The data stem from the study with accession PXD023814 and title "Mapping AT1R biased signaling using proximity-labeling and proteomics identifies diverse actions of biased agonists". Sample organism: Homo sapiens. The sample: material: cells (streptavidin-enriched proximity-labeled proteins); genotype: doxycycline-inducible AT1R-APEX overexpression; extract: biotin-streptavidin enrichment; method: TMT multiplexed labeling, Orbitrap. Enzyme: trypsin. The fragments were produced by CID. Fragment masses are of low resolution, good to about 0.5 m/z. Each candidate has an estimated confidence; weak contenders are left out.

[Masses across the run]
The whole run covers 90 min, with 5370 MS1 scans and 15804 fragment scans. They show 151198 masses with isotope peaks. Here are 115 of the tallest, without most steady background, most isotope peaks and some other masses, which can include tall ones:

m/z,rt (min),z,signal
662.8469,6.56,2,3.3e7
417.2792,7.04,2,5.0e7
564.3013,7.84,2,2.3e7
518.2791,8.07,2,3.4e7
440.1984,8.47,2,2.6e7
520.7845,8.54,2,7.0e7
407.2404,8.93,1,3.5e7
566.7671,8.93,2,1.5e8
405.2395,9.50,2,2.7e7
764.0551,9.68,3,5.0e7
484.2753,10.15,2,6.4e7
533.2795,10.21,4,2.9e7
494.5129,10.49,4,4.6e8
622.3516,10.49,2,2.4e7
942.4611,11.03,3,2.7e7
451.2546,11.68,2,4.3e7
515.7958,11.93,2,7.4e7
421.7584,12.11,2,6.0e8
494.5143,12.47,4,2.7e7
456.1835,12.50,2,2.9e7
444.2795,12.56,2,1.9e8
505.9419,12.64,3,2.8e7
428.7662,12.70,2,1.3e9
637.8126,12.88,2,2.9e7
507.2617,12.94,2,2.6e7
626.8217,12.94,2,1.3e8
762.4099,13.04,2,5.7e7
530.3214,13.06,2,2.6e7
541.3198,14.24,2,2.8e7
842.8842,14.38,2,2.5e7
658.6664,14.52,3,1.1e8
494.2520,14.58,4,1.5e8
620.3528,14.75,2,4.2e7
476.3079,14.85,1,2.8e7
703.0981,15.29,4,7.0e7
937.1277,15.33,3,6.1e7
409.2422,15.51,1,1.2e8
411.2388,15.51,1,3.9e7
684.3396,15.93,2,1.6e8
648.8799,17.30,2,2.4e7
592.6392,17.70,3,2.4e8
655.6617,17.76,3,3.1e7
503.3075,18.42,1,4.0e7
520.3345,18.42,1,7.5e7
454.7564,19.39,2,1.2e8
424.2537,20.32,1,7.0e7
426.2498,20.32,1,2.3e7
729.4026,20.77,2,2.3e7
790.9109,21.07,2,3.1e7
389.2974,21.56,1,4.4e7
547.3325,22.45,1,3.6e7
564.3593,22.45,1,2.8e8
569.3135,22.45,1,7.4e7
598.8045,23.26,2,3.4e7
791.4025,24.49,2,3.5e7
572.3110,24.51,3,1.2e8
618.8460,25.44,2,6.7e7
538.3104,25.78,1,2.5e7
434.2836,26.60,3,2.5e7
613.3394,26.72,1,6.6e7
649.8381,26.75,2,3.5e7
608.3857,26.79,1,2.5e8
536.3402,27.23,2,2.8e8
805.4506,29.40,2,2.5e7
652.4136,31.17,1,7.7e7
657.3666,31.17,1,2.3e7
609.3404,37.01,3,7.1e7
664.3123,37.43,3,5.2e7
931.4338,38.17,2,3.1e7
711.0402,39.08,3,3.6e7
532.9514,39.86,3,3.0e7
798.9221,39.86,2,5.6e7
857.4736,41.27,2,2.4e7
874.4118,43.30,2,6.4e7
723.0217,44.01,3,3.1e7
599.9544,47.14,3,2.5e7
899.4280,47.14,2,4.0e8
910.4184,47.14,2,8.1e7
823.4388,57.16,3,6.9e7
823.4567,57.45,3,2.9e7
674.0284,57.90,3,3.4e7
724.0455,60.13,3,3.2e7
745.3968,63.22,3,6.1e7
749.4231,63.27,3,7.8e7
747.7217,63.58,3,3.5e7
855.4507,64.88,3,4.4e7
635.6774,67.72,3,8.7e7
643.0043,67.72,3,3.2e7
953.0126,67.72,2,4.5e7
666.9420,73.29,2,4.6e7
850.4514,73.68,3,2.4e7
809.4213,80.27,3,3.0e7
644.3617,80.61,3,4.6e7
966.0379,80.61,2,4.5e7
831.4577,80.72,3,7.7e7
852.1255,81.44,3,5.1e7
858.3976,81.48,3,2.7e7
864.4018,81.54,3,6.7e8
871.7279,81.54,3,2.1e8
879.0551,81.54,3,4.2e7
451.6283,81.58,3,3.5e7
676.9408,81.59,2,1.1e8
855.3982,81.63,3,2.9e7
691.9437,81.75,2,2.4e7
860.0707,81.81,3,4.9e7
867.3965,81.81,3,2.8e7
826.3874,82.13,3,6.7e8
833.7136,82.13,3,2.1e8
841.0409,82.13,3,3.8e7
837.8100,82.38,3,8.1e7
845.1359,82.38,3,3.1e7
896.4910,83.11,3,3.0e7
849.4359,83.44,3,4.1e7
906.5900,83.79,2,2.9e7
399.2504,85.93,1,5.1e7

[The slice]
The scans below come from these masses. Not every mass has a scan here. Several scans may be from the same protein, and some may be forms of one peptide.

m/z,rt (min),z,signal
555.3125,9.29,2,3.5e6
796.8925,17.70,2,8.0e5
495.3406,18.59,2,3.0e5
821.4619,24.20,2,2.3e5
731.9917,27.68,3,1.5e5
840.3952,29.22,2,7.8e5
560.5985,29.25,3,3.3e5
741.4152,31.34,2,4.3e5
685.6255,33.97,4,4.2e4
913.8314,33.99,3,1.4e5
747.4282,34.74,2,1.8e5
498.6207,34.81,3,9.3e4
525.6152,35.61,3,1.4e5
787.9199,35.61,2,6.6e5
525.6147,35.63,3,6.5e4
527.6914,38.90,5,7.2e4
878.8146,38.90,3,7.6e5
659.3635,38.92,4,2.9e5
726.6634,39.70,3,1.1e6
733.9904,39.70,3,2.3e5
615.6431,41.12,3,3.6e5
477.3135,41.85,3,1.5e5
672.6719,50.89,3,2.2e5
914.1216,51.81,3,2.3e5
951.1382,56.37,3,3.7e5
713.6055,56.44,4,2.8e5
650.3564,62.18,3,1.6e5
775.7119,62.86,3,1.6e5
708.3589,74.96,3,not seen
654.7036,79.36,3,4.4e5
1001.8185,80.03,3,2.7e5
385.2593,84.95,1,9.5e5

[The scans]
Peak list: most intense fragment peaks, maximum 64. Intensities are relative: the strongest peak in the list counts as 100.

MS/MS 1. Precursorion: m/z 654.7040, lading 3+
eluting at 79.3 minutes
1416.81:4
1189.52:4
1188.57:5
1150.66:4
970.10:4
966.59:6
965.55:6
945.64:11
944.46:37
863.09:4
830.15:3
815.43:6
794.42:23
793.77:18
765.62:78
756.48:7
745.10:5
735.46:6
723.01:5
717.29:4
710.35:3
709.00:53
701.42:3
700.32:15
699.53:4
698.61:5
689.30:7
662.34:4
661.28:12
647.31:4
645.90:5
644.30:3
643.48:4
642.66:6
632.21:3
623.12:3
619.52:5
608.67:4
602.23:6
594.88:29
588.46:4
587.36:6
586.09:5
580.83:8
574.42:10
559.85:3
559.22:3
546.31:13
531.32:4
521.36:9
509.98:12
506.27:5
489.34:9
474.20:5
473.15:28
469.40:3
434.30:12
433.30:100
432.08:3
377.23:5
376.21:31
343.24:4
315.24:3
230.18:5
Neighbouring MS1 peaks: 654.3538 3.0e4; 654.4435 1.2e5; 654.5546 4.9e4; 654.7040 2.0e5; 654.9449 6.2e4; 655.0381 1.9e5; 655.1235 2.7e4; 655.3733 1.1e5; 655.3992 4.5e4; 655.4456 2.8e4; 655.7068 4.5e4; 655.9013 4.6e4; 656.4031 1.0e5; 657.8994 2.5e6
Top hit: [TMT6plex]-EELVDEPFLDLGK[TMT6plex]
Confidence: near certain, 99%
Source protein: InaD-like protein (PATJ, Q8NI35)
Peak labels:
376.21,y1
377.23,y1 13C
433.30,y2
434.30,y2 13C
473.15,b6++
509.98,y7++
521.36,b7++
546.31,y3
574.42,y8++
594.88,b8++
661.28,y4
662.34,y4 13C
700.32,b4
701.42,b4 13C
709.00,b10++
765.62,b11++
815.43,b5
944.46,b6
945.64,b6 13C
1188.57,b8
1189.52,b8 13C

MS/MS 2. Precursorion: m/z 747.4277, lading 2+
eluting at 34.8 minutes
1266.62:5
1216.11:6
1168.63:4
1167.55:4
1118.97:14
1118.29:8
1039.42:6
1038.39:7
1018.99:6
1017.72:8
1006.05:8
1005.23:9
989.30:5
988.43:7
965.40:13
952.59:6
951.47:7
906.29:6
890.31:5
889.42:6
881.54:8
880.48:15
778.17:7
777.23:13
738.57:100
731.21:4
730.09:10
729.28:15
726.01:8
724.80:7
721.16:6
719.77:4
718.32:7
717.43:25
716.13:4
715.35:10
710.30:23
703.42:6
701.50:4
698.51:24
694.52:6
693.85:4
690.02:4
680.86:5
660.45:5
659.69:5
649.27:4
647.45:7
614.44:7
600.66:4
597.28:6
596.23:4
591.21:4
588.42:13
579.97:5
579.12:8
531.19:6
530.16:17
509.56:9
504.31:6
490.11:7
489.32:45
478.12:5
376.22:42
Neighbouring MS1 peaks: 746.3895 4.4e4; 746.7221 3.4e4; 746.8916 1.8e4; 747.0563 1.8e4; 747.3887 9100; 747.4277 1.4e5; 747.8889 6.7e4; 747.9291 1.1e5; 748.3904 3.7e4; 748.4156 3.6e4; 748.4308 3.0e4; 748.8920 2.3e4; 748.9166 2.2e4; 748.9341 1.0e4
Top hit: QVVESAYEVIK[TMT6plex]
Confidence: near certain, 99%
Source protein: L-lactate dehydrogenase A chain (LDHA, P00338)
Peak labels:
376.22,y1
489.32,y2
588.42,y3
596.23,b6-H2O
597.28,b6-NH3
717.43,y4
718.32,y4 13C
738.57,precursor-H2O++
777.23,b7
778.17,b7 13C
880.48,y5
881.54,y5 13C
889.42,b8-NH3
906.29,b8
951.47,y6
988.43,b9-NH3
989.30,b9-NH3 13C
1167.55,y8
1266.62,y9

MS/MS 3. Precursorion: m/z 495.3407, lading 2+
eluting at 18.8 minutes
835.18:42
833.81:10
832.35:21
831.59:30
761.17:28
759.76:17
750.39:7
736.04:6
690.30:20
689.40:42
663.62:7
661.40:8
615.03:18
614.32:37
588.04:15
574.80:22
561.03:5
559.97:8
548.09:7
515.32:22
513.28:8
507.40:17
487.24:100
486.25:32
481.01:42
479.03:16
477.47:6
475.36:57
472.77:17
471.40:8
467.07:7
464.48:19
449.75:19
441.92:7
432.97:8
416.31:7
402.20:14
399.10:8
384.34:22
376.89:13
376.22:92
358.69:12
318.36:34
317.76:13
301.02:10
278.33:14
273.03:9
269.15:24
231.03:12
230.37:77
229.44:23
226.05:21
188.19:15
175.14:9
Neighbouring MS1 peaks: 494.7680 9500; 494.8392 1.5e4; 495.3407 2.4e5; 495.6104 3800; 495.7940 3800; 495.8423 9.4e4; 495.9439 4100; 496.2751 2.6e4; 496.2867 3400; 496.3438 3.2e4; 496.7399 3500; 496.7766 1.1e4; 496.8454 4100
Top hit: no peptide assigned

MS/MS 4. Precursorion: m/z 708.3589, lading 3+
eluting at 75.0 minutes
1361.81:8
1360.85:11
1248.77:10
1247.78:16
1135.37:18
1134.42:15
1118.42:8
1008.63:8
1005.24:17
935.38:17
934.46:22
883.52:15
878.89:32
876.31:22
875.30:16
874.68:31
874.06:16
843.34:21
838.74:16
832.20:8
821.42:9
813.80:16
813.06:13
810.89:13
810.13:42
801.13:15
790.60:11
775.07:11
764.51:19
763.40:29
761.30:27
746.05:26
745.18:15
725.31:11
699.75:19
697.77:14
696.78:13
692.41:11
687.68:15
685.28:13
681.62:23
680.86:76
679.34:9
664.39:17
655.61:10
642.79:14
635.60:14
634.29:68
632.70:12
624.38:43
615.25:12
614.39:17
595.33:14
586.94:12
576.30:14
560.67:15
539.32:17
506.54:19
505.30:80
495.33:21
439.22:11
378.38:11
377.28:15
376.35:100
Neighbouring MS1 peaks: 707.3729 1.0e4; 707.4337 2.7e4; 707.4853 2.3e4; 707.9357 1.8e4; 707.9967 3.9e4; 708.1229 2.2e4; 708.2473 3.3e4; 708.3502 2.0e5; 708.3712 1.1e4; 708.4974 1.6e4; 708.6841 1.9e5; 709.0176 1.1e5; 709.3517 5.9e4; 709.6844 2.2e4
Top hit: FEETGQELAELLEEEK[TMT6plex]
Confidence: near certain, 99%
Source protein: ADP-ribosylation factor-like protein 3 (ARL3, P36405)
Peak labels:
376.35,y1
377.28,y1 13C
505.30,y2
595.33,y8++
624.38,b11++
634.29,y3
680.86,b12++
692.41,b6
763.40,y4
810.13,b14++
821.42,b7
874.68,b15++
876.31,y5
934.46,b8
1005.24,b9
1118.42,y7
1134.42,b10

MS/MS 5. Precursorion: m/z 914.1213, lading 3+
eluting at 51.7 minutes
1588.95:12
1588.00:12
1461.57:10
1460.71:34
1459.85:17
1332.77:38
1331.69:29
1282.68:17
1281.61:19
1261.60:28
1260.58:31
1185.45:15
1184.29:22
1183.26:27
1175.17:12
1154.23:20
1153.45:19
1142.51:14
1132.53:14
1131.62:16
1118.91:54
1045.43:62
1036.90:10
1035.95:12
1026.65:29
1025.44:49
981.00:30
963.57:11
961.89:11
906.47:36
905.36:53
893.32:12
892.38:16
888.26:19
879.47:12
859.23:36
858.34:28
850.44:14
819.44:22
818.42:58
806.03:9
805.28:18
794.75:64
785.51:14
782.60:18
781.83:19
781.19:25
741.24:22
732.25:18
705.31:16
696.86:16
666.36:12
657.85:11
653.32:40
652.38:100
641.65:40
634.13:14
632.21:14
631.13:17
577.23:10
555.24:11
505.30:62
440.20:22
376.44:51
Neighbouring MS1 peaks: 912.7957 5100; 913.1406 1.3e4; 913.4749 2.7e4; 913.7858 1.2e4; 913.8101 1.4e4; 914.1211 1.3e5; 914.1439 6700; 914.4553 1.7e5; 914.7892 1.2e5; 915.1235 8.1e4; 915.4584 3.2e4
Top hit: [TMT6plex]-PLSSGFSPEEAQQQDEEFEK[TMT6plex]
Confidence: near certain, 98%
Source protein: 182 kDa tankyrase-1-binding protein (TNKS1BP1, Q9C0C2)
Peak labels:
440.20,b2
505.30,y2
577.23,y7++
652.38,y3
653.32,y3 13C
666.36,b11++
705.31,y9++
741.24,y10++
785.51,b13-H2O++
794.75,b13++
805.28,y11++
818.42,b6
819.44,b6 13C
858.34,b14++
892.38,y5-H2O
905.36,b7
906.47,b7 13C
961.89,y14++
1025.44,y6
1035.95,y15++ or b17-H2O++
1045.43,b17++
1118.91,b18++
1131.62,b9
1132.53,b9 13C
1153.45,y7
1183.26,b19++
1260.58,b10
1261.60,b10 13C
1281.61,y8
1282.68,y8 13C
1331.69,b11

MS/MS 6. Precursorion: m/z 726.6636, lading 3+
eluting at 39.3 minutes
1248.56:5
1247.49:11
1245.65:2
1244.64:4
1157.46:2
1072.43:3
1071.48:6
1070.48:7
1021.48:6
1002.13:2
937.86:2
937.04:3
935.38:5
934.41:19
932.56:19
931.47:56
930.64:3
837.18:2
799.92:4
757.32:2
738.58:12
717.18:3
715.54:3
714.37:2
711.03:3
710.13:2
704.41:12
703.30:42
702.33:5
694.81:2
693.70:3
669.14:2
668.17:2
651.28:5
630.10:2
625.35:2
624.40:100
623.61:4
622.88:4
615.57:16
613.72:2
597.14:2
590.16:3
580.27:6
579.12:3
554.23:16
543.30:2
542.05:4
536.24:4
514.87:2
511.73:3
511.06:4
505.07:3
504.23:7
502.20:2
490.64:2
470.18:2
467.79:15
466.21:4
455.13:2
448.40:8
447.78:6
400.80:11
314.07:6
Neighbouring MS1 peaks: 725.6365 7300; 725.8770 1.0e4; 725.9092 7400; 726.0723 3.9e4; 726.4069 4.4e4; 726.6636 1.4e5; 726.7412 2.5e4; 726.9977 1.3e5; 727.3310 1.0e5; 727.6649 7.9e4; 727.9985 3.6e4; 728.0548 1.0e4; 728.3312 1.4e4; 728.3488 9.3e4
Top hit: [TMT6plex]-C[Carbamidomethyl]EALPMPESPDAANC[Carbamidomethyl]MR
Confidence: near certain, 99%
Source protein: Tyrosine-protein kinase transmembrane receptor ROR2 (ROR2, Q01974)
Peak labels:
400.80,b5++
466.21,y3
467.79,y8++
580.27,y4
615.57,y11-H2O++ or y11-NH3++
622.88,b9++
624.40,y11++
651.28,y5
703.30,b4
704.41,b4 13C
738.58,y13++
799.92,b13++
931.47,b6
932.56,b6 13C
934.41,y8
935.38,y8 13C
937.04,b15++
1021.48,y9
1244.64,b9
1245.65,b9 13C
1247.49,y11
1248.56,y11 13C

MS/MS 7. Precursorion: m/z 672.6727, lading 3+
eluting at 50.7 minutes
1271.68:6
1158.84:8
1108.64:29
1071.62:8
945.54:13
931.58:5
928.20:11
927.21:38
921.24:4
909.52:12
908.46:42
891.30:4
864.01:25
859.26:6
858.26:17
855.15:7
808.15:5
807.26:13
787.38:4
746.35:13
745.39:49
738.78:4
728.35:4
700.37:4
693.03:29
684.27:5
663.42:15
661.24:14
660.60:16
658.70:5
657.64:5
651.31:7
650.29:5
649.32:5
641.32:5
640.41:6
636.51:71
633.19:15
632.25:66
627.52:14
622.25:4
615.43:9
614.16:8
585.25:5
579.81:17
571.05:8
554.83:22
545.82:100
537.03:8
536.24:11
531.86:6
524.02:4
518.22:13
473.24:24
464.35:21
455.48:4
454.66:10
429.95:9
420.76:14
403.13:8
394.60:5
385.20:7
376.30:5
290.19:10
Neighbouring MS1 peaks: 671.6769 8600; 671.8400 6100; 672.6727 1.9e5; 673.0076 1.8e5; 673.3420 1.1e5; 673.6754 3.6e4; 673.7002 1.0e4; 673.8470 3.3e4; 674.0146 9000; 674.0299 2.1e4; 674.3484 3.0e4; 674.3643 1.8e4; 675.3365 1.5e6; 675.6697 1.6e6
Top hit: [TMT6plex]-QLNDSASYYLNDLDR
Confidence: near certain, 99%
Source protein: Guanine nucleotide-binding protein G(i) subunit alpha-3 (GNAI3, P08754)
Peak labels:
290.19,y2
385.20,y3-H2O
403.13,y3
429.95,b6++
454.66,y7++
464.35,b7-H2O++
473.24,b7++
518.22,y4
536.24,y8++
545.82,b8-H2O++
554.83,b8++
579.81,y9++
585.25,b3
615.43,y10++
627.52,b9-H2O++
632.25,y5
633.19,y5 13C
636.51,b9++
693.03,b10++
700.37,b4
728.35,y6-NH3
745.39,y6
746.35,y6 13C
787.38,b5
807.26,b12++
864.01,b13++
908.46,y7
909.52,y7 13C
945.54,b7
1071.62,y8
1108.64,b8
1271.68,b9

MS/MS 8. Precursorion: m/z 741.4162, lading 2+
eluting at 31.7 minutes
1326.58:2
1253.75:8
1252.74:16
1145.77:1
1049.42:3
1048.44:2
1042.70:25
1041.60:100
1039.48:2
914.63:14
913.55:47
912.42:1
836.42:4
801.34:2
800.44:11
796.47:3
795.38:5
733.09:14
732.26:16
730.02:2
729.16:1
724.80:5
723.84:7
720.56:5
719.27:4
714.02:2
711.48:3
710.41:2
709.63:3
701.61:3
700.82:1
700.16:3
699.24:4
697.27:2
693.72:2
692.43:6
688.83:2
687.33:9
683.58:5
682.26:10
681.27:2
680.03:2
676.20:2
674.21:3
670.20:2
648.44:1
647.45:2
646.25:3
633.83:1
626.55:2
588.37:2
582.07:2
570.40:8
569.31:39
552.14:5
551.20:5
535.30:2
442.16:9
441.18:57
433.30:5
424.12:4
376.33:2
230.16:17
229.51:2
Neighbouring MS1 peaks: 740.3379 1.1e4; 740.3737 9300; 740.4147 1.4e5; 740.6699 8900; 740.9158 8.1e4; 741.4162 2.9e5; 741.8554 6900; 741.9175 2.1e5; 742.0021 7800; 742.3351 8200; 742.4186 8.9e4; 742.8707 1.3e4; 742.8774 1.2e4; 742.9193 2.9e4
Top hit: [TMT6plex]-QTEVLLQPNPN
Confidence: near certain, 99%
Source protein: Endophilin-B1 (SH3GLB1, Q9Y371)
Peak labels:
230.16,y2
424.12,y4-NH3
441.18,y4
551.20,y5-H2O
569.31,y5
670.20,b4-NH3
682.26,y6
687.33,b4
732.26,precursor-H2O++
795.38,y7
796.47,y7 13C
800.44,b5
801.34,b5 13C
913.55,b6
914.63,b6 13C
1041.60,b7
1042.70,b7 13C
1252.74,b9
1253.75,b9 13C

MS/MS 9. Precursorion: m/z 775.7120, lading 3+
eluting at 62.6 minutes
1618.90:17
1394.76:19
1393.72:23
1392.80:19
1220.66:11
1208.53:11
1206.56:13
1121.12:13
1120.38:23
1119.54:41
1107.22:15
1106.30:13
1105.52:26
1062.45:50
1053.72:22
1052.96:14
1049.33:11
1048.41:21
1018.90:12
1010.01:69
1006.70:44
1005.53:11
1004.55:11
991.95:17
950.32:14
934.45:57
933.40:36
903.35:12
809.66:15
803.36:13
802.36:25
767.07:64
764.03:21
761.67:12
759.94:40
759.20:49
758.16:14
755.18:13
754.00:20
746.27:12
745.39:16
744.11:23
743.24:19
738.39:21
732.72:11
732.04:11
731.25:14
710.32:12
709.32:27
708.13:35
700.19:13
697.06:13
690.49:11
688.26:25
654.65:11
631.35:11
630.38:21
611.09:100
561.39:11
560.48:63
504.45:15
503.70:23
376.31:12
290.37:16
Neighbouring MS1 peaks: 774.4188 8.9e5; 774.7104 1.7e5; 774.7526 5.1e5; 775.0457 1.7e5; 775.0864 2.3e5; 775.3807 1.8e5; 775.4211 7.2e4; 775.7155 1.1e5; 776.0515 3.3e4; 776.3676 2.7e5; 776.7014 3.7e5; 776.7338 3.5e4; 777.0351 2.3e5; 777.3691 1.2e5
Top hit: [TMT6plex]-DLQSEFGITGDPQPSSFSPS
Confidence: very likely, 90%
Source protein: 182 kDa tankyrase-1-binding protein (TNKS1BP1, Q9C0C2)
Peak labels:
560.48,b8++
611.09,y6
630.38,b10-H2O++
697.06,b11++
708.13,y7
745.39,b12++
802.36,b5
803.36,b5 13C
809.66,b13++
933.40,y9
1048.41,y10
1049.33,y10 13C
1052.96,b18-H2O++
1062.45,b18++
1105.52,y11
1119.54,b8
1120.38,b8 13C
1206.56,y12
1220.66,b9

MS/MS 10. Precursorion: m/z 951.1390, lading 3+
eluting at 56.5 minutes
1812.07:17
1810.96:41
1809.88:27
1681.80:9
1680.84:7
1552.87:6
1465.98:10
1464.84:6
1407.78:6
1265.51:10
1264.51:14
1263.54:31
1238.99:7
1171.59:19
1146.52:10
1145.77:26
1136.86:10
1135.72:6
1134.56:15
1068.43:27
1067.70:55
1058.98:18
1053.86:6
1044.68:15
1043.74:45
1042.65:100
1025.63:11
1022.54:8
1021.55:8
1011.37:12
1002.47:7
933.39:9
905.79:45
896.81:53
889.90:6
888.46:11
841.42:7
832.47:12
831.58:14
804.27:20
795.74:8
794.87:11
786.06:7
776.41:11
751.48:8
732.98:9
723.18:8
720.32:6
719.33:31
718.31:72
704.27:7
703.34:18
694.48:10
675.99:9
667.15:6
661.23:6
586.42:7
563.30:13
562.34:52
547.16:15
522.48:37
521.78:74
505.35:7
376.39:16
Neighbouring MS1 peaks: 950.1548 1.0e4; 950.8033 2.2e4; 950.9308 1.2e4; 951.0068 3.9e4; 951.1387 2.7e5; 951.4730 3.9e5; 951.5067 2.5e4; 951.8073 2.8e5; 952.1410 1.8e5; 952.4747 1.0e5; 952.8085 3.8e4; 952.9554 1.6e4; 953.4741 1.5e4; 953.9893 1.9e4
Top hit: [TMT6plex]-DMNLTGC[Carbamidomethyl]LESGGSEEPGGIGVGEK[TMT6plex]
Confidence: near certain, 99%
Source protein: 182 kDa tankyrase-1-binding protein (TNKS1BP1, Q9C0C2)
Peak labels:
376.39,y1
505.35,y2
521.78,y9++
562.34,y3
563.30,y3 13C
586.42,y10++
661.23,y4
675.99,b10++
694.48,y12++
703.34,b4
704.27,b4 13C
718.31,y5
719.33,y5 13C
723.18,y13++
732.98,b12++
751.48,y14++
776.41,b13++ or a5
786.06,y15-H2O++
794.87,y15++
804.27,b5
831.58,y6
888.46,y7
905.79,b15++
1011.37,b18++
1021.55,b7
1025.63,y9-NH3
1042.65,y9
1043.74,y9 13C
1067.70,b19++
1134.56,b8
1135.72,b8 13C
1145.77,b21++
1171.59,y10
1238.99,b23++
1263.54,b9
1264.51,b9 13C
1407.78,b11
1464.84,b12
1680.84,b14
1809.88,b15

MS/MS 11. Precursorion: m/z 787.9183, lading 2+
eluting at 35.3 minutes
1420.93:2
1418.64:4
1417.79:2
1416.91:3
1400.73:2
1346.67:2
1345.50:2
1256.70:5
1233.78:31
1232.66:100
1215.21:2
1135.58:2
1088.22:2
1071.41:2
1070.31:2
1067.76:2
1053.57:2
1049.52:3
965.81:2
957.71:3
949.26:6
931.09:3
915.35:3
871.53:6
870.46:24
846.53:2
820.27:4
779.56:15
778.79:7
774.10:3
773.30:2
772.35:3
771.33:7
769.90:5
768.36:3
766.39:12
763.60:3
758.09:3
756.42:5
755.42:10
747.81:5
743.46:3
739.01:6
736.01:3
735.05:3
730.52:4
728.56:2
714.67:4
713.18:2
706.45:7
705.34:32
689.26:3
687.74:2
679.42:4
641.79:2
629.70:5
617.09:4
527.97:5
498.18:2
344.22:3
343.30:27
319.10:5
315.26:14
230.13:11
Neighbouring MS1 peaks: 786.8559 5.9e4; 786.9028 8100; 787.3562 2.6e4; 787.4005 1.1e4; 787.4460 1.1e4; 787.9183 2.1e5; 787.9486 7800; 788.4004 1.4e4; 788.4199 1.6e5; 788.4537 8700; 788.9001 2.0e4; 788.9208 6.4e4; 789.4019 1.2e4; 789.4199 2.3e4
Top hit: [TMT6plex]-IPSVEDSLGEGSR
Confidence: near certain, 99%
Source protein: 182 kDa tankyrase-1-binding protein (TNKS1BP1, Q9C0C2)
Peak labels:
315.26,a1
319.10,y3
343.30,b1
705.34,y7
706.45,y7 13C
755.42,b5
756.42,b5 13C
820.27,y8
870.46,b6
871.53,b6 13C
949.26,y9
1232.66,y12
1233.78,y12 13C
1256.70,b10
1400.73,b12

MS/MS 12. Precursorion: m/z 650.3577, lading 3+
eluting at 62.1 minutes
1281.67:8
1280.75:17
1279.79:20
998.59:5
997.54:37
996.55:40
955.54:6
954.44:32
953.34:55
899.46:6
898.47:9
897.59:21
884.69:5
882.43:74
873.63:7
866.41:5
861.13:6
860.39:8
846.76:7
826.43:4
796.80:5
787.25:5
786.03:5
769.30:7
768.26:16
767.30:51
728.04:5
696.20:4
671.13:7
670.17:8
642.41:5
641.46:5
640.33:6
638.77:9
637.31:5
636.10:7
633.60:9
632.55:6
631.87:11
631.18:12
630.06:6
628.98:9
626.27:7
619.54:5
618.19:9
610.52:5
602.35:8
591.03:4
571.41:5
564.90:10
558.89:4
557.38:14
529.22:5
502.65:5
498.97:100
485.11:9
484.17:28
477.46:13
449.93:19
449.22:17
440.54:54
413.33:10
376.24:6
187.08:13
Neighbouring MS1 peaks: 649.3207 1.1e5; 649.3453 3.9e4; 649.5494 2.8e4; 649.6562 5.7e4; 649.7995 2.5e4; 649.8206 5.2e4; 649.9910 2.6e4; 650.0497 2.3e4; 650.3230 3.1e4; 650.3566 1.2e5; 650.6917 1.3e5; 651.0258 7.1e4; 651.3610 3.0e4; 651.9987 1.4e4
Top hit: [TMT6plex]-VELPGTAVPSVPEDAAPA
Confidence: very likely, 90%
Source protein: Solute carrier family 12 member 2 (SLC12A2, P55011)
Peak labels:
187.08,y2
449.22,b7++
498.97,b8++
571.41,b3
591.03,b10++
631.87,b11-H2O++ or b11-NH3++
670.17,y7
826.43,b6
882.43,b16++
897.59,b7
898.47,b7 13C
953.34,y10
954.44,y10 13C
996.55,b8
1279.79,b11
1280.75,b11 13C

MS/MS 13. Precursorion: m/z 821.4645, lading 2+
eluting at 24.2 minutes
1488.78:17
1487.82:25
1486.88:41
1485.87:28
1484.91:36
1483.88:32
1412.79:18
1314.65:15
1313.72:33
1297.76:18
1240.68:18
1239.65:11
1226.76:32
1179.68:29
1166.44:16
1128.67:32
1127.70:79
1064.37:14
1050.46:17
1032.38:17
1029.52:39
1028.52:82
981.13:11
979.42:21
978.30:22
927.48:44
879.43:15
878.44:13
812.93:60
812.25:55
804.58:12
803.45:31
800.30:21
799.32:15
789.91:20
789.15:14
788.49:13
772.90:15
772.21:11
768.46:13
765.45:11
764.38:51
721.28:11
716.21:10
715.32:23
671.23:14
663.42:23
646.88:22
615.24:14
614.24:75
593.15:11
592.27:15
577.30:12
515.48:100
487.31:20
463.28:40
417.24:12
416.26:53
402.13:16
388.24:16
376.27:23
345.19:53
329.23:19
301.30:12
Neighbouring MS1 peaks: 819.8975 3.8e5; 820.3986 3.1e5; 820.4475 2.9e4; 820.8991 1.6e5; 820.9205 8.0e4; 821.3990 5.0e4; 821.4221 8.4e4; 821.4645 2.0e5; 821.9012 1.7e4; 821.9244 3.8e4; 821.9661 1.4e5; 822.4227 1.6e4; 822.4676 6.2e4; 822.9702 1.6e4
Top hit: [TMT6plex]-DAVVTYTAESK[TMT6plex]
Confidence: near certain, 99%
Source protein: Solute carrier family 12 member 2 (SLC12A2, P55011)
Peak labels:
345.19,b1
376.27,y1
388.24,a2
416.26,b2
417.24,b2 13C
463.28,y2
487.31,a3
592.27,y3
614.24,b4 or y9++
663.42,y4
715.32,b5
716.21,b5 13C
764.38,y5
765.45,y5 13C
812.93,precursor-H2O++
878.44,b6
927.48,y6
1028.52,y7
1029.52,y7 13C
1050.46,b8
1127.70,y8
1128.67,y8 13C
1179.68,b9
1226.76,y9
1297.76,y10

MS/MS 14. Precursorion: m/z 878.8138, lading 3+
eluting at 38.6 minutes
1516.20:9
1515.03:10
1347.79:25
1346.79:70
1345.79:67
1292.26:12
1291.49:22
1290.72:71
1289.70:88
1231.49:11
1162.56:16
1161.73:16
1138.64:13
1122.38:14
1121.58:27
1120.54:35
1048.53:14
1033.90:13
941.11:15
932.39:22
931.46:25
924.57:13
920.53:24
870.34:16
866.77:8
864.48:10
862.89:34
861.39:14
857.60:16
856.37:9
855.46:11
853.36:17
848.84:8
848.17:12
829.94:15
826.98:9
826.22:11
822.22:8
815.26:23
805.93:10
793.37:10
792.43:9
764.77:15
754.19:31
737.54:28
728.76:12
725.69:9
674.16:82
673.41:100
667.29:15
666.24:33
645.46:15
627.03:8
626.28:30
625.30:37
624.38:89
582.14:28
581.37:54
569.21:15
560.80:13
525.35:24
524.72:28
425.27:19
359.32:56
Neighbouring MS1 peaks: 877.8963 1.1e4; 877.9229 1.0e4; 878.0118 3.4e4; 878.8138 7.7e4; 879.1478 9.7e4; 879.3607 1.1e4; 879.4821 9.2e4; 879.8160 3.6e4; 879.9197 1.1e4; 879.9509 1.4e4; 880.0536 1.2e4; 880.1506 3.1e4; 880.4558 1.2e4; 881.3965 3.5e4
Top hit: [TMT6plex]-EPPAPAQQLQPQPVAVQGPEPAR
Confidence: near certain, 99%
Source protein: Putative divalent cation/proton antiporter TMEM165 (TMEM165, Q9HC07)
Peak labels:
359.32,b1
525.35,a3
560.80,y11++
569.21,y5
581.37,b9++
624.38,b4
625.30,b4 13C
673.41,y13++
737.54,y14++
754.19,y7
792.43,b6
853.36,y8
920.53,b7
924.57,y9
941.11,b16++
1033.90,b18++
1048.53,b8
1120.54,y11
1121.58,y11 13C
1138.64,y22++
1161.73,b9
1289.70,b10
1290.72,b10 13C
1345.79,y13
1346.79,y13 13C

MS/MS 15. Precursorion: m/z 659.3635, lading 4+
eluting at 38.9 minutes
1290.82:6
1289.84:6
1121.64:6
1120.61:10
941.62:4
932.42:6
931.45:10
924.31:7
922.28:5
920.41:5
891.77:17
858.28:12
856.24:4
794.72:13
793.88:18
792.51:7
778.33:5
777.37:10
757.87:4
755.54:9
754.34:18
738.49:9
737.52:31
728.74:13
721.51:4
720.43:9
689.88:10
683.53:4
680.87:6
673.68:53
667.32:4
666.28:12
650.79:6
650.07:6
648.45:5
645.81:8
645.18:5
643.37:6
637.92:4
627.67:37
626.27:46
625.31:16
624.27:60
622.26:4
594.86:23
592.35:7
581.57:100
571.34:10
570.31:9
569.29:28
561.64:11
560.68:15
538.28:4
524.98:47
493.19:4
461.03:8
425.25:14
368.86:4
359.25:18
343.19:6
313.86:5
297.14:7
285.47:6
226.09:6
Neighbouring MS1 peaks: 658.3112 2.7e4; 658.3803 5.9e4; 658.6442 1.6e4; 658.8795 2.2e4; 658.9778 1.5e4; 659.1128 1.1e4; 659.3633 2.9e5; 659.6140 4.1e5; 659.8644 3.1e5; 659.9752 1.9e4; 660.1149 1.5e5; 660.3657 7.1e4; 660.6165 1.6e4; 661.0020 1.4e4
The same neutral mass as scan 14, in a different charge state and at about the same time. Shared peaks include that scan's b7, b9++, y5, y7, y11, y11++, y13++ and y14++.
Top hit: [TMT6plex]-EPPAPAQQLQPQPVAVQGPEPAR
Confidence: near certain, 99%
Source protein: Putative divalent cation/proton antiporter TMEM165 (TMEM165, Q9HC07)
Peak labels:
343.19,y3
359.25,b1
524.98,b8++
560.68,y11++
569.29,y5
570.31,y5 13C
581.57,b9++
624.27,b4
625.31,b4 13C
626.27,y6
673.68,y13++
737.52,y14++
754.34,y7
757.87,b12++
792.51,b6
793.88,y15++
858.28,y16++
891.77,b15++
920.41,b7
1120.61,y11
1121.64,y11 13C

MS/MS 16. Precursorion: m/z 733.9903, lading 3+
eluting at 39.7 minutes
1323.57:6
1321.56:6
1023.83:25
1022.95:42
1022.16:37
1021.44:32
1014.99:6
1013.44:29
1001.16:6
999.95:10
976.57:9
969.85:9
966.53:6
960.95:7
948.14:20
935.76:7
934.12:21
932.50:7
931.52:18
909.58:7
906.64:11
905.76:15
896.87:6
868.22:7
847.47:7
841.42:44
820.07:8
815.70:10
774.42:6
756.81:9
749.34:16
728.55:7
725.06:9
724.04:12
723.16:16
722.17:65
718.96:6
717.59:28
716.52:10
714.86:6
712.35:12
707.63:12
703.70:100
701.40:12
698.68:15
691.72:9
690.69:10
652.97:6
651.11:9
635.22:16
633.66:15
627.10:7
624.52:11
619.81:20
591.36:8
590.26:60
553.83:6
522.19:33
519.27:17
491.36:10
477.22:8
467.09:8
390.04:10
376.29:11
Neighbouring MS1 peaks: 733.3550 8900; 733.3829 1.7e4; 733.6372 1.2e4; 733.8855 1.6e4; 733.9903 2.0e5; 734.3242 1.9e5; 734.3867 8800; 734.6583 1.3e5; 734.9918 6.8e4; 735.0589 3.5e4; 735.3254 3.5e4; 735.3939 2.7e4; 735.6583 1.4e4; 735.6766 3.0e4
Against scan 6, this peptide measures about 21.98 Da heavier. Recurring here: scan 6's b6 and y9. Moved by the same mass, divided by the ion's charge: that scan's b9++ to 633.66, b15++ to 948.14, y11++ to 635.22, y13++ to 749.34.
Top hit: [TMT6plex]-C[Carbamidomethyl]EALPMPESPDAANC[Carbamidomethyl]MR with a sodium ion in place of a proton (+21.982 Da); the site is not settled
Confidence: very likely, 90%
Source protein: Tyrosine-protein kinase transmembrane receptor ROR2 (ROR2, Q01974)
Peak labels:
491.36,a2
519.27,b2
590.26,b3 or b8++
633.66,b9++
635.22,y11++
722.17,y6
723.16,y6 13C
749.34,y13++
841.42,y15++
896.87,y16-H2O++
905.76,y16++
931.52,b6
932.50,b6 13C
948.14,b15++
1013.44,b16++
1021.44,y9

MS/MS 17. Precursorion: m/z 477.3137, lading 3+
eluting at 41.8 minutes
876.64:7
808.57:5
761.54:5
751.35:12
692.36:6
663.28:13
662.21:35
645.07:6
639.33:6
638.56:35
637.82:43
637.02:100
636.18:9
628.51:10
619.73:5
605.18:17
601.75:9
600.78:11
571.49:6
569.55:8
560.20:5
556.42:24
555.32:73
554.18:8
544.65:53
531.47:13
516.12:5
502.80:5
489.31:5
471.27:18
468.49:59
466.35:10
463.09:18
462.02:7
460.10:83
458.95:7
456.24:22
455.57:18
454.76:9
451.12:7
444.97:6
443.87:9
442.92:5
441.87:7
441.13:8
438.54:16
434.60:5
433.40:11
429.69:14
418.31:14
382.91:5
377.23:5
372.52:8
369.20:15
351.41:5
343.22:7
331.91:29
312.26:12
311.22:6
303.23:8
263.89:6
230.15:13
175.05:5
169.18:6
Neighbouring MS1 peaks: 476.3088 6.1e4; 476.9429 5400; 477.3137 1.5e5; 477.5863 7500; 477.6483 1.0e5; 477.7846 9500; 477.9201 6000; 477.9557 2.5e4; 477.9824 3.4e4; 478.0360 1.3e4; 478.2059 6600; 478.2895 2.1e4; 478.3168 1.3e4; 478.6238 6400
Top hit: [TMT6plex]-LLVPVGPRPPR
Confidence: near certain, 99%
Source protein: 182 kDa tankyrase-1-binding protein (TNKS1BP1, Q9C0C2)
Peak labels:
175.05,y1
343.22,b1
369.20,y3
438.54,y8++
456.24,b2
471.27,precursor-H2O+++
531.47,b8++
544.65,y10++
555.32,b3
556.42,b3 13C
628.51,b10++
751.35,b5
808.57,b6

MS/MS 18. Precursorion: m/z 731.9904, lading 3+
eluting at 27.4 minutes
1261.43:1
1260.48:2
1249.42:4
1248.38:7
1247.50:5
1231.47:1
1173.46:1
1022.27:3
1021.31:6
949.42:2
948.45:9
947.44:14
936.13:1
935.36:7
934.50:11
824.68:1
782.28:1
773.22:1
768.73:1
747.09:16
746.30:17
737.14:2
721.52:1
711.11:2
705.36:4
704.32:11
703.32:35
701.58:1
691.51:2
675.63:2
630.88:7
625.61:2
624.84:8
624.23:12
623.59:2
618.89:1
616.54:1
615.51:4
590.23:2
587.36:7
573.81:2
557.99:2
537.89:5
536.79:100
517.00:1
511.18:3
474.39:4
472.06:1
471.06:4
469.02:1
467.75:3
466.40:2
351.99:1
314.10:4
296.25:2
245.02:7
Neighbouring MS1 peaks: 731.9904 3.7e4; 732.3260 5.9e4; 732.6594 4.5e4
Relative to scan 6, this peptide measures about 15.98 Da heavier. Shared peaks include that scan's b4, y8, y8++, y9, y11 and y11++. Shifted by that mass, divided by the ion's charge: scan 6's b6 to 947.44, b9++ to 630.88, y13++ to 746.30.
Top hit: [TMT6plex]-C[Carbamidomethyl]EALPM[Oxidation]PESPDAANC[Carbamidomethyl]MR
Confidence: very likely, 90%
Source protein: Tyrosine-protein kinase transmembrane receptor ROR2 (ROR2, Q01974)
Peak labels:
467.75,y8++
511.18,y9++
587.36,b8++
590.23,b3
624.23,y11++
630.88,b9++
703.32,b4
746.30,y13++
934.50,y8
935.36,y8 13C
947.44,b6
948.45,b6 13C
1021.31,y9
1022.27,y9 13C
1247.50,y11

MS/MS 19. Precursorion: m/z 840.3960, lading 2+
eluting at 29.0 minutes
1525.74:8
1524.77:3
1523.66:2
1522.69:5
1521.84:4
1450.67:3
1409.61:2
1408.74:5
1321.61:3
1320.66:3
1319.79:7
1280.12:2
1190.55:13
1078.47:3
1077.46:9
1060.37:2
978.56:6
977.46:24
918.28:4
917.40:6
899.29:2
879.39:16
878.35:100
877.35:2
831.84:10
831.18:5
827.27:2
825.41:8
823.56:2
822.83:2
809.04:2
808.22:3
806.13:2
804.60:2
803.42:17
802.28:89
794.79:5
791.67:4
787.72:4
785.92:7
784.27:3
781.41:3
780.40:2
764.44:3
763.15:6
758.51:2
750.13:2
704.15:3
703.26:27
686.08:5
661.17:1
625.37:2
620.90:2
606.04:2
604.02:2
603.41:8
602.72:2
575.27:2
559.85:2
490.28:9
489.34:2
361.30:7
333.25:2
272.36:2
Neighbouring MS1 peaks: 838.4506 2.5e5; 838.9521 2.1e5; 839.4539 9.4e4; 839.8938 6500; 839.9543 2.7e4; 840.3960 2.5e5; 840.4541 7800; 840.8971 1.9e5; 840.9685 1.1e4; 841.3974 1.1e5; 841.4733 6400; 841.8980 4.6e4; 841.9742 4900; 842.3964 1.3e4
Top hit: [TMT6plex]-MELC[Carbamidomethyl]DVPSC[Carbamidomethyl]SPR
Confidence: near certain, 99%
Source protein: Tyrosine-protein kinase transmembrane receptor ROR2 (ROR2, Q01974)
Peak labels:
361.30,b1
490.28,b2
603.41,b3
703.26,y6
704.15,y6 13C
784.27,y7-H2O
802.28,y7
803.42,y7 13C
878.35,b5
879.39,b5 13C
917.40,y8
918.28,y8 13C
977.46,b6
978.56,b6 13C
1077.46,y9
1078.47,y9 13C
1190.55,y10
1408.74,b10
1409.61,b10 13C

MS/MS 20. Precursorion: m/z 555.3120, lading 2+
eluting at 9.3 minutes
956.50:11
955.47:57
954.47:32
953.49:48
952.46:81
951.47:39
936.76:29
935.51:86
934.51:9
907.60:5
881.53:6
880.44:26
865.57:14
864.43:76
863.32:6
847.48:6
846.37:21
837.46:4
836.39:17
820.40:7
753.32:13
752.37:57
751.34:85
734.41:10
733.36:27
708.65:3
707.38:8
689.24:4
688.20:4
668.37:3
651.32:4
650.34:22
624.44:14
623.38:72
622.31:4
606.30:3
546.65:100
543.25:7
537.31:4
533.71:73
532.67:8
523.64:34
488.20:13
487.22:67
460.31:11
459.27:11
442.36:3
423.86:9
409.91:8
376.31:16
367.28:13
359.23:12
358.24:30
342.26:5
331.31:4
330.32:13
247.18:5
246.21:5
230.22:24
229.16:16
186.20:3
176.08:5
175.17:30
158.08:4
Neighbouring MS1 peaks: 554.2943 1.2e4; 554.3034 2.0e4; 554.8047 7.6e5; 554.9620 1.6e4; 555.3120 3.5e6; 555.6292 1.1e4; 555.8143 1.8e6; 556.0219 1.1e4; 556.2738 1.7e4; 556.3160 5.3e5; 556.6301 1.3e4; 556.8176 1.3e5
Top hit: [TMT6plex]-QEYTIAR
Confidence: near certain, 99%
Source protein: Tyrosine-protein kinase transmembrane receptor ROR2 (ROR2, Q01974)
Peak labels:
158.08,y1-NH3
175.17,y1
229.16,y2-NH3
246.21,y2
330.32,a1
342.26,y3-NH3
358.24,b1
359.23,y3
442.36,y4-H2O
459.27,a2
460.31,y4
487.22,b2
488.20,b2 13C
546.65,precursor-H2O++
606.30,y5-NH3
622.31,a3
623.38,y5
624.44,y5 13C
650.34,b3
651.32,b3 13C
733.36,b4-H2O
751.34,b4
752.37,y6
753.32,y6 13C
846.37,b5-H2O
864.43,b5
865.57,b5 13C
907.60,a6
935.51,b6

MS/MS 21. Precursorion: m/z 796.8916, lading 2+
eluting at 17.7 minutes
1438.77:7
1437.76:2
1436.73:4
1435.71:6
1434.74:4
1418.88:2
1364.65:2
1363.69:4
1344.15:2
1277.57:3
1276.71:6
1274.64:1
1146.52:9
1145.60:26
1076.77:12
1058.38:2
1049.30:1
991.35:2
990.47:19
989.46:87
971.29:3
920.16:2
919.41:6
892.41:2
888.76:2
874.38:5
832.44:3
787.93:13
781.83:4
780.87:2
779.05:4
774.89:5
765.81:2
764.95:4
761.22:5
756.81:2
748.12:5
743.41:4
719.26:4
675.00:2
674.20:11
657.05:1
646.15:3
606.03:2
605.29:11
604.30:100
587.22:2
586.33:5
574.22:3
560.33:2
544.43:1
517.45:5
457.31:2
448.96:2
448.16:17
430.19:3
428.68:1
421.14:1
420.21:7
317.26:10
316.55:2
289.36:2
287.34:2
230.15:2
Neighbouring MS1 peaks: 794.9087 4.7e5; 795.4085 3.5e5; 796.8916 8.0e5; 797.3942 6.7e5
Top hit: [TMT6plex]-SMPESLDSPTSGR
Confidence: near certain, 99%
Source protein: PDZ and LIM domain protein 5 (PDLIM5, Q96HC4)
Peak labels:
289.36,a1
317.26,b1
430.19,b2-H2O
448.16,b2
586.33,y6-H2O
604.30,y6
605.29,y6 13C
674.20,b4
719.26,y7
743.41,b5-H2O
761.22,b5
787.93,precursor-H2O++
832.44,y8
874.38,b6
919.41,y9
989.46,b7
990.47,b7 13C
1058.38,b8-H2O
1076.77,b8
1145.60,y11
1146.52,y11 13C
1274.64,b10
1276.71,y12
1277.57,y12 13C
1418.88,b12

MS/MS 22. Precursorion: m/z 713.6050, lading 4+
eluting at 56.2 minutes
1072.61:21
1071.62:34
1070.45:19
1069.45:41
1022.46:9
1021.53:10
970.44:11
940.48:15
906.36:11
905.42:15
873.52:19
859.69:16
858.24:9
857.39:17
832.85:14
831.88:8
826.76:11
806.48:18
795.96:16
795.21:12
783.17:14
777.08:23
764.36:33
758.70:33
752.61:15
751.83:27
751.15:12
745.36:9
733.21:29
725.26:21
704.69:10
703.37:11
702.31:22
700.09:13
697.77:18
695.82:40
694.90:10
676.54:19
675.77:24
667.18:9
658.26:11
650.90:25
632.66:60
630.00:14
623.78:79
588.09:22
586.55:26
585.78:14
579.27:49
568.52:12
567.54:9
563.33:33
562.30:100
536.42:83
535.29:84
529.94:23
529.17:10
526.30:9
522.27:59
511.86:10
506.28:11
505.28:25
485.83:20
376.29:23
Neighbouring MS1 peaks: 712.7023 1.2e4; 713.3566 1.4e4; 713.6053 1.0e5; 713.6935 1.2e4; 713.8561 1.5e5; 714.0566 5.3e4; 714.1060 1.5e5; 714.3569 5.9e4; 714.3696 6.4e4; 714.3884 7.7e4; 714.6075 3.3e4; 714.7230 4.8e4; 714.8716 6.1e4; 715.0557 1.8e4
The same neutral mass as scan 10, at another charge and at about the same time. The peaks in common include that scan's b7, b15++, y1, y2, y3 and y15++.
Top hit: [TMT6plex]-DMNLTGC[Carbamidomethyl]LESGGSEEPGGIGVGEK[TMT6plex]
Confidence: near certain, 99%
Source protein: 182 kDa tankyrase-1-binding protein (TNKS1BP1, Q9C0C2)
Peak labels:
376.29,y1
505.28,y2
506.28,y2 13C
562.30,y3
563.33,y3 13C
795.21,y15++
859.69,y16++
905.42,b15++
1021.53,b7

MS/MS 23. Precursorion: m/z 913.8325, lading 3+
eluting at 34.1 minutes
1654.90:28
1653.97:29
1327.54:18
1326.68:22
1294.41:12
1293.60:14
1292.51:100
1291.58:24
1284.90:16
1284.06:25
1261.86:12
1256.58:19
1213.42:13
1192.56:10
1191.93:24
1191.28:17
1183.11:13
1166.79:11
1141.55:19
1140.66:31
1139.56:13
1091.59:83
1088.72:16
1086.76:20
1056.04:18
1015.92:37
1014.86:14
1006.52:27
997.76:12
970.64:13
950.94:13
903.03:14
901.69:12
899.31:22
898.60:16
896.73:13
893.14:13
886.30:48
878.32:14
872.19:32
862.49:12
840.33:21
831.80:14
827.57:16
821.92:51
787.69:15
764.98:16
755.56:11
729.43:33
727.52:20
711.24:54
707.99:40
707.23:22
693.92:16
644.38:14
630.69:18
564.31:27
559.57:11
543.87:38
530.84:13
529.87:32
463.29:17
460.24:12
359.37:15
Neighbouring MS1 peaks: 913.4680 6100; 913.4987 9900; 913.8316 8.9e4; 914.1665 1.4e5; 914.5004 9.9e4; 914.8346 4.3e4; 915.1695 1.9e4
Top hit: [TMT6plex]-ETVAVK[TMT6plex]PTENNEEEFTSK[TMT6plex]
Confidence: near certain, 99%
Source protein: Eukaryotic translation initiation factor 5B (EIF5B, O60841)
Peak labels:
359.37,b1 or y1-NH3
460.24,b2
463.29,y2
543.87,b6++
564.31,y3
711.24,y4
729.43,b5
755.56,b10-H2O++
821.92,b11++
827.57,y12++
840.33,y5
886.30,b12++
950.94,b13++
1056.04,y14++
1086.76,b6
1088.72,b15++
1139.56,b16++
1140.66,y16++
1166.79,b7-NH3
1191.28,y17++
1326.68,y9
1327.54,y9 13C
1653.97,y12
1654.90,y12 13C

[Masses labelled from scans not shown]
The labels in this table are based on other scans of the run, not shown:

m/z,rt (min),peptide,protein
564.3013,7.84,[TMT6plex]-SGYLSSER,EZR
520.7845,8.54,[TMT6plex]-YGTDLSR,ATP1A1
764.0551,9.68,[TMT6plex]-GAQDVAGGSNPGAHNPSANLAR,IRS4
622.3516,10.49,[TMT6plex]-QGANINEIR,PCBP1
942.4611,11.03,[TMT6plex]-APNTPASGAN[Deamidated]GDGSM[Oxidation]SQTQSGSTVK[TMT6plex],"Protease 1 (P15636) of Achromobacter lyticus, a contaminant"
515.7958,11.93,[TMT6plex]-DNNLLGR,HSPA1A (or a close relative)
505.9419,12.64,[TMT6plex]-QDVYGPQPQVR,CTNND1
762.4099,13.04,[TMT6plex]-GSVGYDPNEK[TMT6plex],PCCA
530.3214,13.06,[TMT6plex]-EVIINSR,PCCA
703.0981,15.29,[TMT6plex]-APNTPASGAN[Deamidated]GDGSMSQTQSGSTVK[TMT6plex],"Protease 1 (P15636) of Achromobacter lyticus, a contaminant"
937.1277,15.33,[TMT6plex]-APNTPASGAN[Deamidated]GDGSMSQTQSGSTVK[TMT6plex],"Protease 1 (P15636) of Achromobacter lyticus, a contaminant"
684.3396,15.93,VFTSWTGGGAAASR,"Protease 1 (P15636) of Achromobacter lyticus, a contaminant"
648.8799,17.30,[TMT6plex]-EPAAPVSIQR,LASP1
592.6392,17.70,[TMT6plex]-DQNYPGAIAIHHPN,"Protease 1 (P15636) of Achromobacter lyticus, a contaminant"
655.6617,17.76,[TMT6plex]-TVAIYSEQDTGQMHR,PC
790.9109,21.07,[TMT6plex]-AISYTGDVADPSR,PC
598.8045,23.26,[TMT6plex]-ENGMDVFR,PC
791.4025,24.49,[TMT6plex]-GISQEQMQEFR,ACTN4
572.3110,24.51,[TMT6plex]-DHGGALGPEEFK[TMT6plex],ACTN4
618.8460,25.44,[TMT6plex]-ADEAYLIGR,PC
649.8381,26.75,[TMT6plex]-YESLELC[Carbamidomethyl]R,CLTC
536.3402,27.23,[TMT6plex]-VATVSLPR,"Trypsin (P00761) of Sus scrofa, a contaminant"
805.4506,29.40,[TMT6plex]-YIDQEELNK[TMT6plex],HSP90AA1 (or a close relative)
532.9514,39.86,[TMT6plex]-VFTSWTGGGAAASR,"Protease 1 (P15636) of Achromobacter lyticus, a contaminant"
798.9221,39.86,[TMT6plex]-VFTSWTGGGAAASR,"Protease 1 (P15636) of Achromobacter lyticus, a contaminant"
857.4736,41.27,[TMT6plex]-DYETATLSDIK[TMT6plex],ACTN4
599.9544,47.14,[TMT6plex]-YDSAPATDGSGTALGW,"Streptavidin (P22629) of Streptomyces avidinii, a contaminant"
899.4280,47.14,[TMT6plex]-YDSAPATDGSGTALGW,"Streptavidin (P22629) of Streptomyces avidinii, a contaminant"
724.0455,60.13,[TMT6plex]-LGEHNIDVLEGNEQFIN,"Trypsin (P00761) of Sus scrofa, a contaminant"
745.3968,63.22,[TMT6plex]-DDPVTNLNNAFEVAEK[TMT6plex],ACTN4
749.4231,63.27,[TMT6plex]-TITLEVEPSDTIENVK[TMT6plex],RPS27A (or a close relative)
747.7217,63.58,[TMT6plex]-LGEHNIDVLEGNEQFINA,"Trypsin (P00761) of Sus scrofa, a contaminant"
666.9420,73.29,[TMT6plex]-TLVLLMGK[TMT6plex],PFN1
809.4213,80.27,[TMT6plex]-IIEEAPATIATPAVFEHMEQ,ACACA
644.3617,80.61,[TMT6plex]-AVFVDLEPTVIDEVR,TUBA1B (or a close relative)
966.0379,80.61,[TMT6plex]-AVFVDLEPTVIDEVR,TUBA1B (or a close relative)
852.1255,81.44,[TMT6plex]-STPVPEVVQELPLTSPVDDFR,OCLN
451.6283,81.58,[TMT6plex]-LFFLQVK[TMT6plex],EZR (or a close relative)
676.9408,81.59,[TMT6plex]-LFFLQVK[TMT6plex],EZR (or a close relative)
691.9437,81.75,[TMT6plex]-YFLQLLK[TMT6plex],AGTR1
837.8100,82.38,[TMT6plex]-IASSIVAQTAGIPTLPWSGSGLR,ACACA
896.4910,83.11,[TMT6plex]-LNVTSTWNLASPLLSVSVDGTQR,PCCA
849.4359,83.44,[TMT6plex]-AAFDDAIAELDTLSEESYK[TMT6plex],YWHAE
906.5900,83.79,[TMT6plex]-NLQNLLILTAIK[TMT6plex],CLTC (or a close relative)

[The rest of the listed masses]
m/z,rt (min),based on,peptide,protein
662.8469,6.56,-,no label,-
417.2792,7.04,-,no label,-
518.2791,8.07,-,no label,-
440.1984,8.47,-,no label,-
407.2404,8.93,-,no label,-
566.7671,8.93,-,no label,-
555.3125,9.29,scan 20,[TMT6plex]-QEYTIAR,ROR2
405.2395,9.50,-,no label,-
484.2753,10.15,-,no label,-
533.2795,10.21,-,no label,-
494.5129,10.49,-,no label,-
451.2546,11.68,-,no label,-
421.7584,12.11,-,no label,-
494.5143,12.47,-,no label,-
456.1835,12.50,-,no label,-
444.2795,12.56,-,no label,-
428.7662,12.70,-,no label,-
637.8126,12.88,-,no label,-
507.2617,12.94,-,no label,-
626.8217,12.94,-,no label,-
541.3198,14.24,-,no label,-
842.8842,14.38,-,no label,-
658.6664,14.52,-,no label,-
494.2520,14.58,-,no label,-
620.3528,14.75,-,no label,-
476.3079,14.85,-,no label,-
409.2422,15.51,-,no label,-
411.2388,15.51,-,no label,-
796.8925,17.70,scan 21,[TMT6plex]-SMPESLDSPTSGR,PDLIM5
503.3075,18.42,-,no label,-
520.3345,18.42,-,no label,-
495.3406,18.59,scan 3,no label,-
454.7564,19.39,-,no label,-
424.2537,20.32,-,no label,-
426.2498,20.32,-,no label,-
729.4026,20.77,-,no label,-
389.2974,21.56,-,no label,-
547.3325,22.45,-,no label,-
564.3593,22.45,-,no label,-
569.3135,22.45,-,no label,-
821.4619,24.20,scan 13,[TMT6plex]-DAVVTYTAESK[TMT6plex],SLC12A2
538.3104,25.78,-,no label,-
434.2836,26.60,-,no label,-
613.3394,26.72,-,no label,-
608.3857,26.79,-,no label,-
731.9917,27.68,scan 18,[TMT6plex]-C[Carbamidomethyl]EALPM[Oxidation]PESPDAANC[Carbamidomethyl]MR,ROR2
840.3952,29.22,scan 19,[TMT6plex]-MELC[Carbamidomethyl]DVPSC[Carbamidomethyl]SPR,ROR2
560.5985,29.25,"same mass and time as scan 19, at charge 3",[TMT6plex]-MELC[Carbamidomethyl]DVPSC[Carbamidomethyl]SPR,ROR2
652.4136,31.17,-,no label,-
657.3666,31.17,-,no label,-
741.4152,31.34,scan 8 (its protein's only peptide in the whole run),[TMT6plex]-QTEVLLQPNPN,SH3GLB1 (rests on one peptide)
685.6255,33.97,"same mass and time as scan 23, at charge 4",[TMT6plex]-ETVAVK[TMT6plex]PTENNEEEFTSK[TMT6plex],EIF5B
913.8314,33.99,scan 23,[TMT6plex]-ETVAVK[TMT6plex]PTENNEEEFTSK[TMT6plex],EIF5B
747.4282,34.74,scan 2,QVVESAYEVIK[TMT6plex],LDHA
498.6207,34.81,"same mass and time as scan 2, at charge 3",QVVESAYEVIK[TMT6plex],LDHA
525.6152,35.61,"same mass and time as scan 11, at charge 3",[TMT6plex]-IPSVEDSLGEGSR,TNKS1BP1
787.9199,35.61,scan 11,[TMT6plex]-IPSVEDSLGEGSR,TNKS1BP1
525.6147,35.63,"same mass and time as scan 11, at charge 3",[TMT6plex]-IPSVEDSLGEGSR,TNKS1BP1
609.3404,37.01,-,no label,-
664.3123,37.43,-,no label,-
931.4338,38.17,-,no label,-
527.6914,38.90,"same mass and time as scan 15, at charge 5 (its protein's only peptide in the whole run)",[TMT6plex]-EPPAPAQQLQPQPVAVQGPEPAR,TMEM165 (rests on one peptide)
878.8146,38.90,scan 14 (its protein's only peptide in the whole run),[TMT6plex]-EPPAPAQQLQPQPVAVQGPEPAR,TMEM165 (rests on one peptide)
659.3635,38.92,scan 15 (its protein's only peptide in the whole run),[TMT6plex]-EPPAPAQQLQPQPVAVQGPEPAR,TMEM165 (rests on one peptide)
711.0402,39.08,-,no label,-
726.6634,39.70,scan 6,[TMT6plex]-C[Carbamidomethyl]EALPMPESPDAANC[Carbamidomethyl]MR,ROR2
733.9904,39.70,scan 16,[TMT6plex]-C[Carbamidomethyl]EALPMPESPDAANC[Carbamidomethyl]MR with a sodium ion in place of a proton (+21.982 Da) (unlocalised),ROR2
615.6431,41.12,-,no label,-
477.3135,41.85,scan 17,[TMT6plex]-LLVPVGPRPPR,TNKS1BP1
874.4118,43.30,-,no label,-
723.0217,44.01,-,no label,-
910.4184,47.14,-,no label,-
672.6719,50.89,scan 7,[TMT6plex]-QLNDSASYYLNDLDR,GNAI3
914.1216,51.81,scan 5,[TMT6plex]-PLSSGFSPEEAQQQDEEFEK[TMT6plex],TNKS1BP1
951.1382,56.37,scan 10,[TMT6plex]-DMNLTGC[Carbamidomethyl]LESGGSEEPGGIGVGEK[TMT6plex],TNKS1BP1
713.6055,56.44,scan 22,[TMT6plex]-DMNLTGC[Carbamidomethyl]LESGGSEEPGGIGVGEK[TMT6plex],TNKS1BP1
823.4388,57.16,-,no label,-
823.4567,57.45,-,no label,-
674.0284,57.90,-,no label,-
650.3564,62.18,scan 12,[TMT6plex]-VELPGTAVPSVPEDAAPA,SLC12A2
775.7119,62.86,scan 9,[TMT6plex]-DLQSEFGITGDPQPSSFSPS,TNKS1BP1
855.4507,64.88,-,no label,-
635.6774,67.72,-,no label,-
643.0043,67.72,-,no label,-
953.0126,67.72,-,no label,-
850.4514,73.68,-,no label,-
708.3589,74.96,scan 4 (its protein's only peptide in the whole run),FEETGQELAELLEEEK[TMT6plex],ARL3 (rests on one peptide)
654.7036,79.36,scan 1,[TMT6plex]-EELVDEPFLDLGK[TMT6plex],PATJ
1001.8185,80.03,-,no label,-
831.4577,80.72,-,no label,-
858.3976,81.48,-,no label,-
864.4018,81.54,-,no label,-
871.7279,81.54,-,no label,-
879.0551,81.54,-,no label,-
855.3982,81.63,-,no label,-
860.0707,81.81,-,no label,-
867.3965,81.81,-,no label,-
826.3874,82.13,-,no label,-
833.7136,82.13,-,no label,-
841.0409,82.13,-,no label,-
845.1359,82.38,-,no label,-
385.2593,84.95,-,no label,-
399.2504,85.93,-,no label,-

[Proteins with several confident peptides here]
- Scans 5, 9, 10, 11, 17 and 22: 5 peptides of 182 kDa tankyrase-1-binding protein (TNKS1BP1, Q9C0C2). These scans cover residues 59-69, 727-746, 981-1000, 1002-1014 and 1202-1225 of its 1729 residues.
- Scans 6, 16, 18, 19 and 20: 3 peptides of Tyrosine-protein kinase transmembrane receptor ROR2 (ROR2, Q01974). These scans cover residues 266-272, 286-302 and 386-397 of its 943 residues.
- Scans 12 and 13: 2 peptides of Solute carrier family 12 member 2 (SLC12A2, P55011). These scans cover residues 32-49 and 270-280 of its 1212 residues.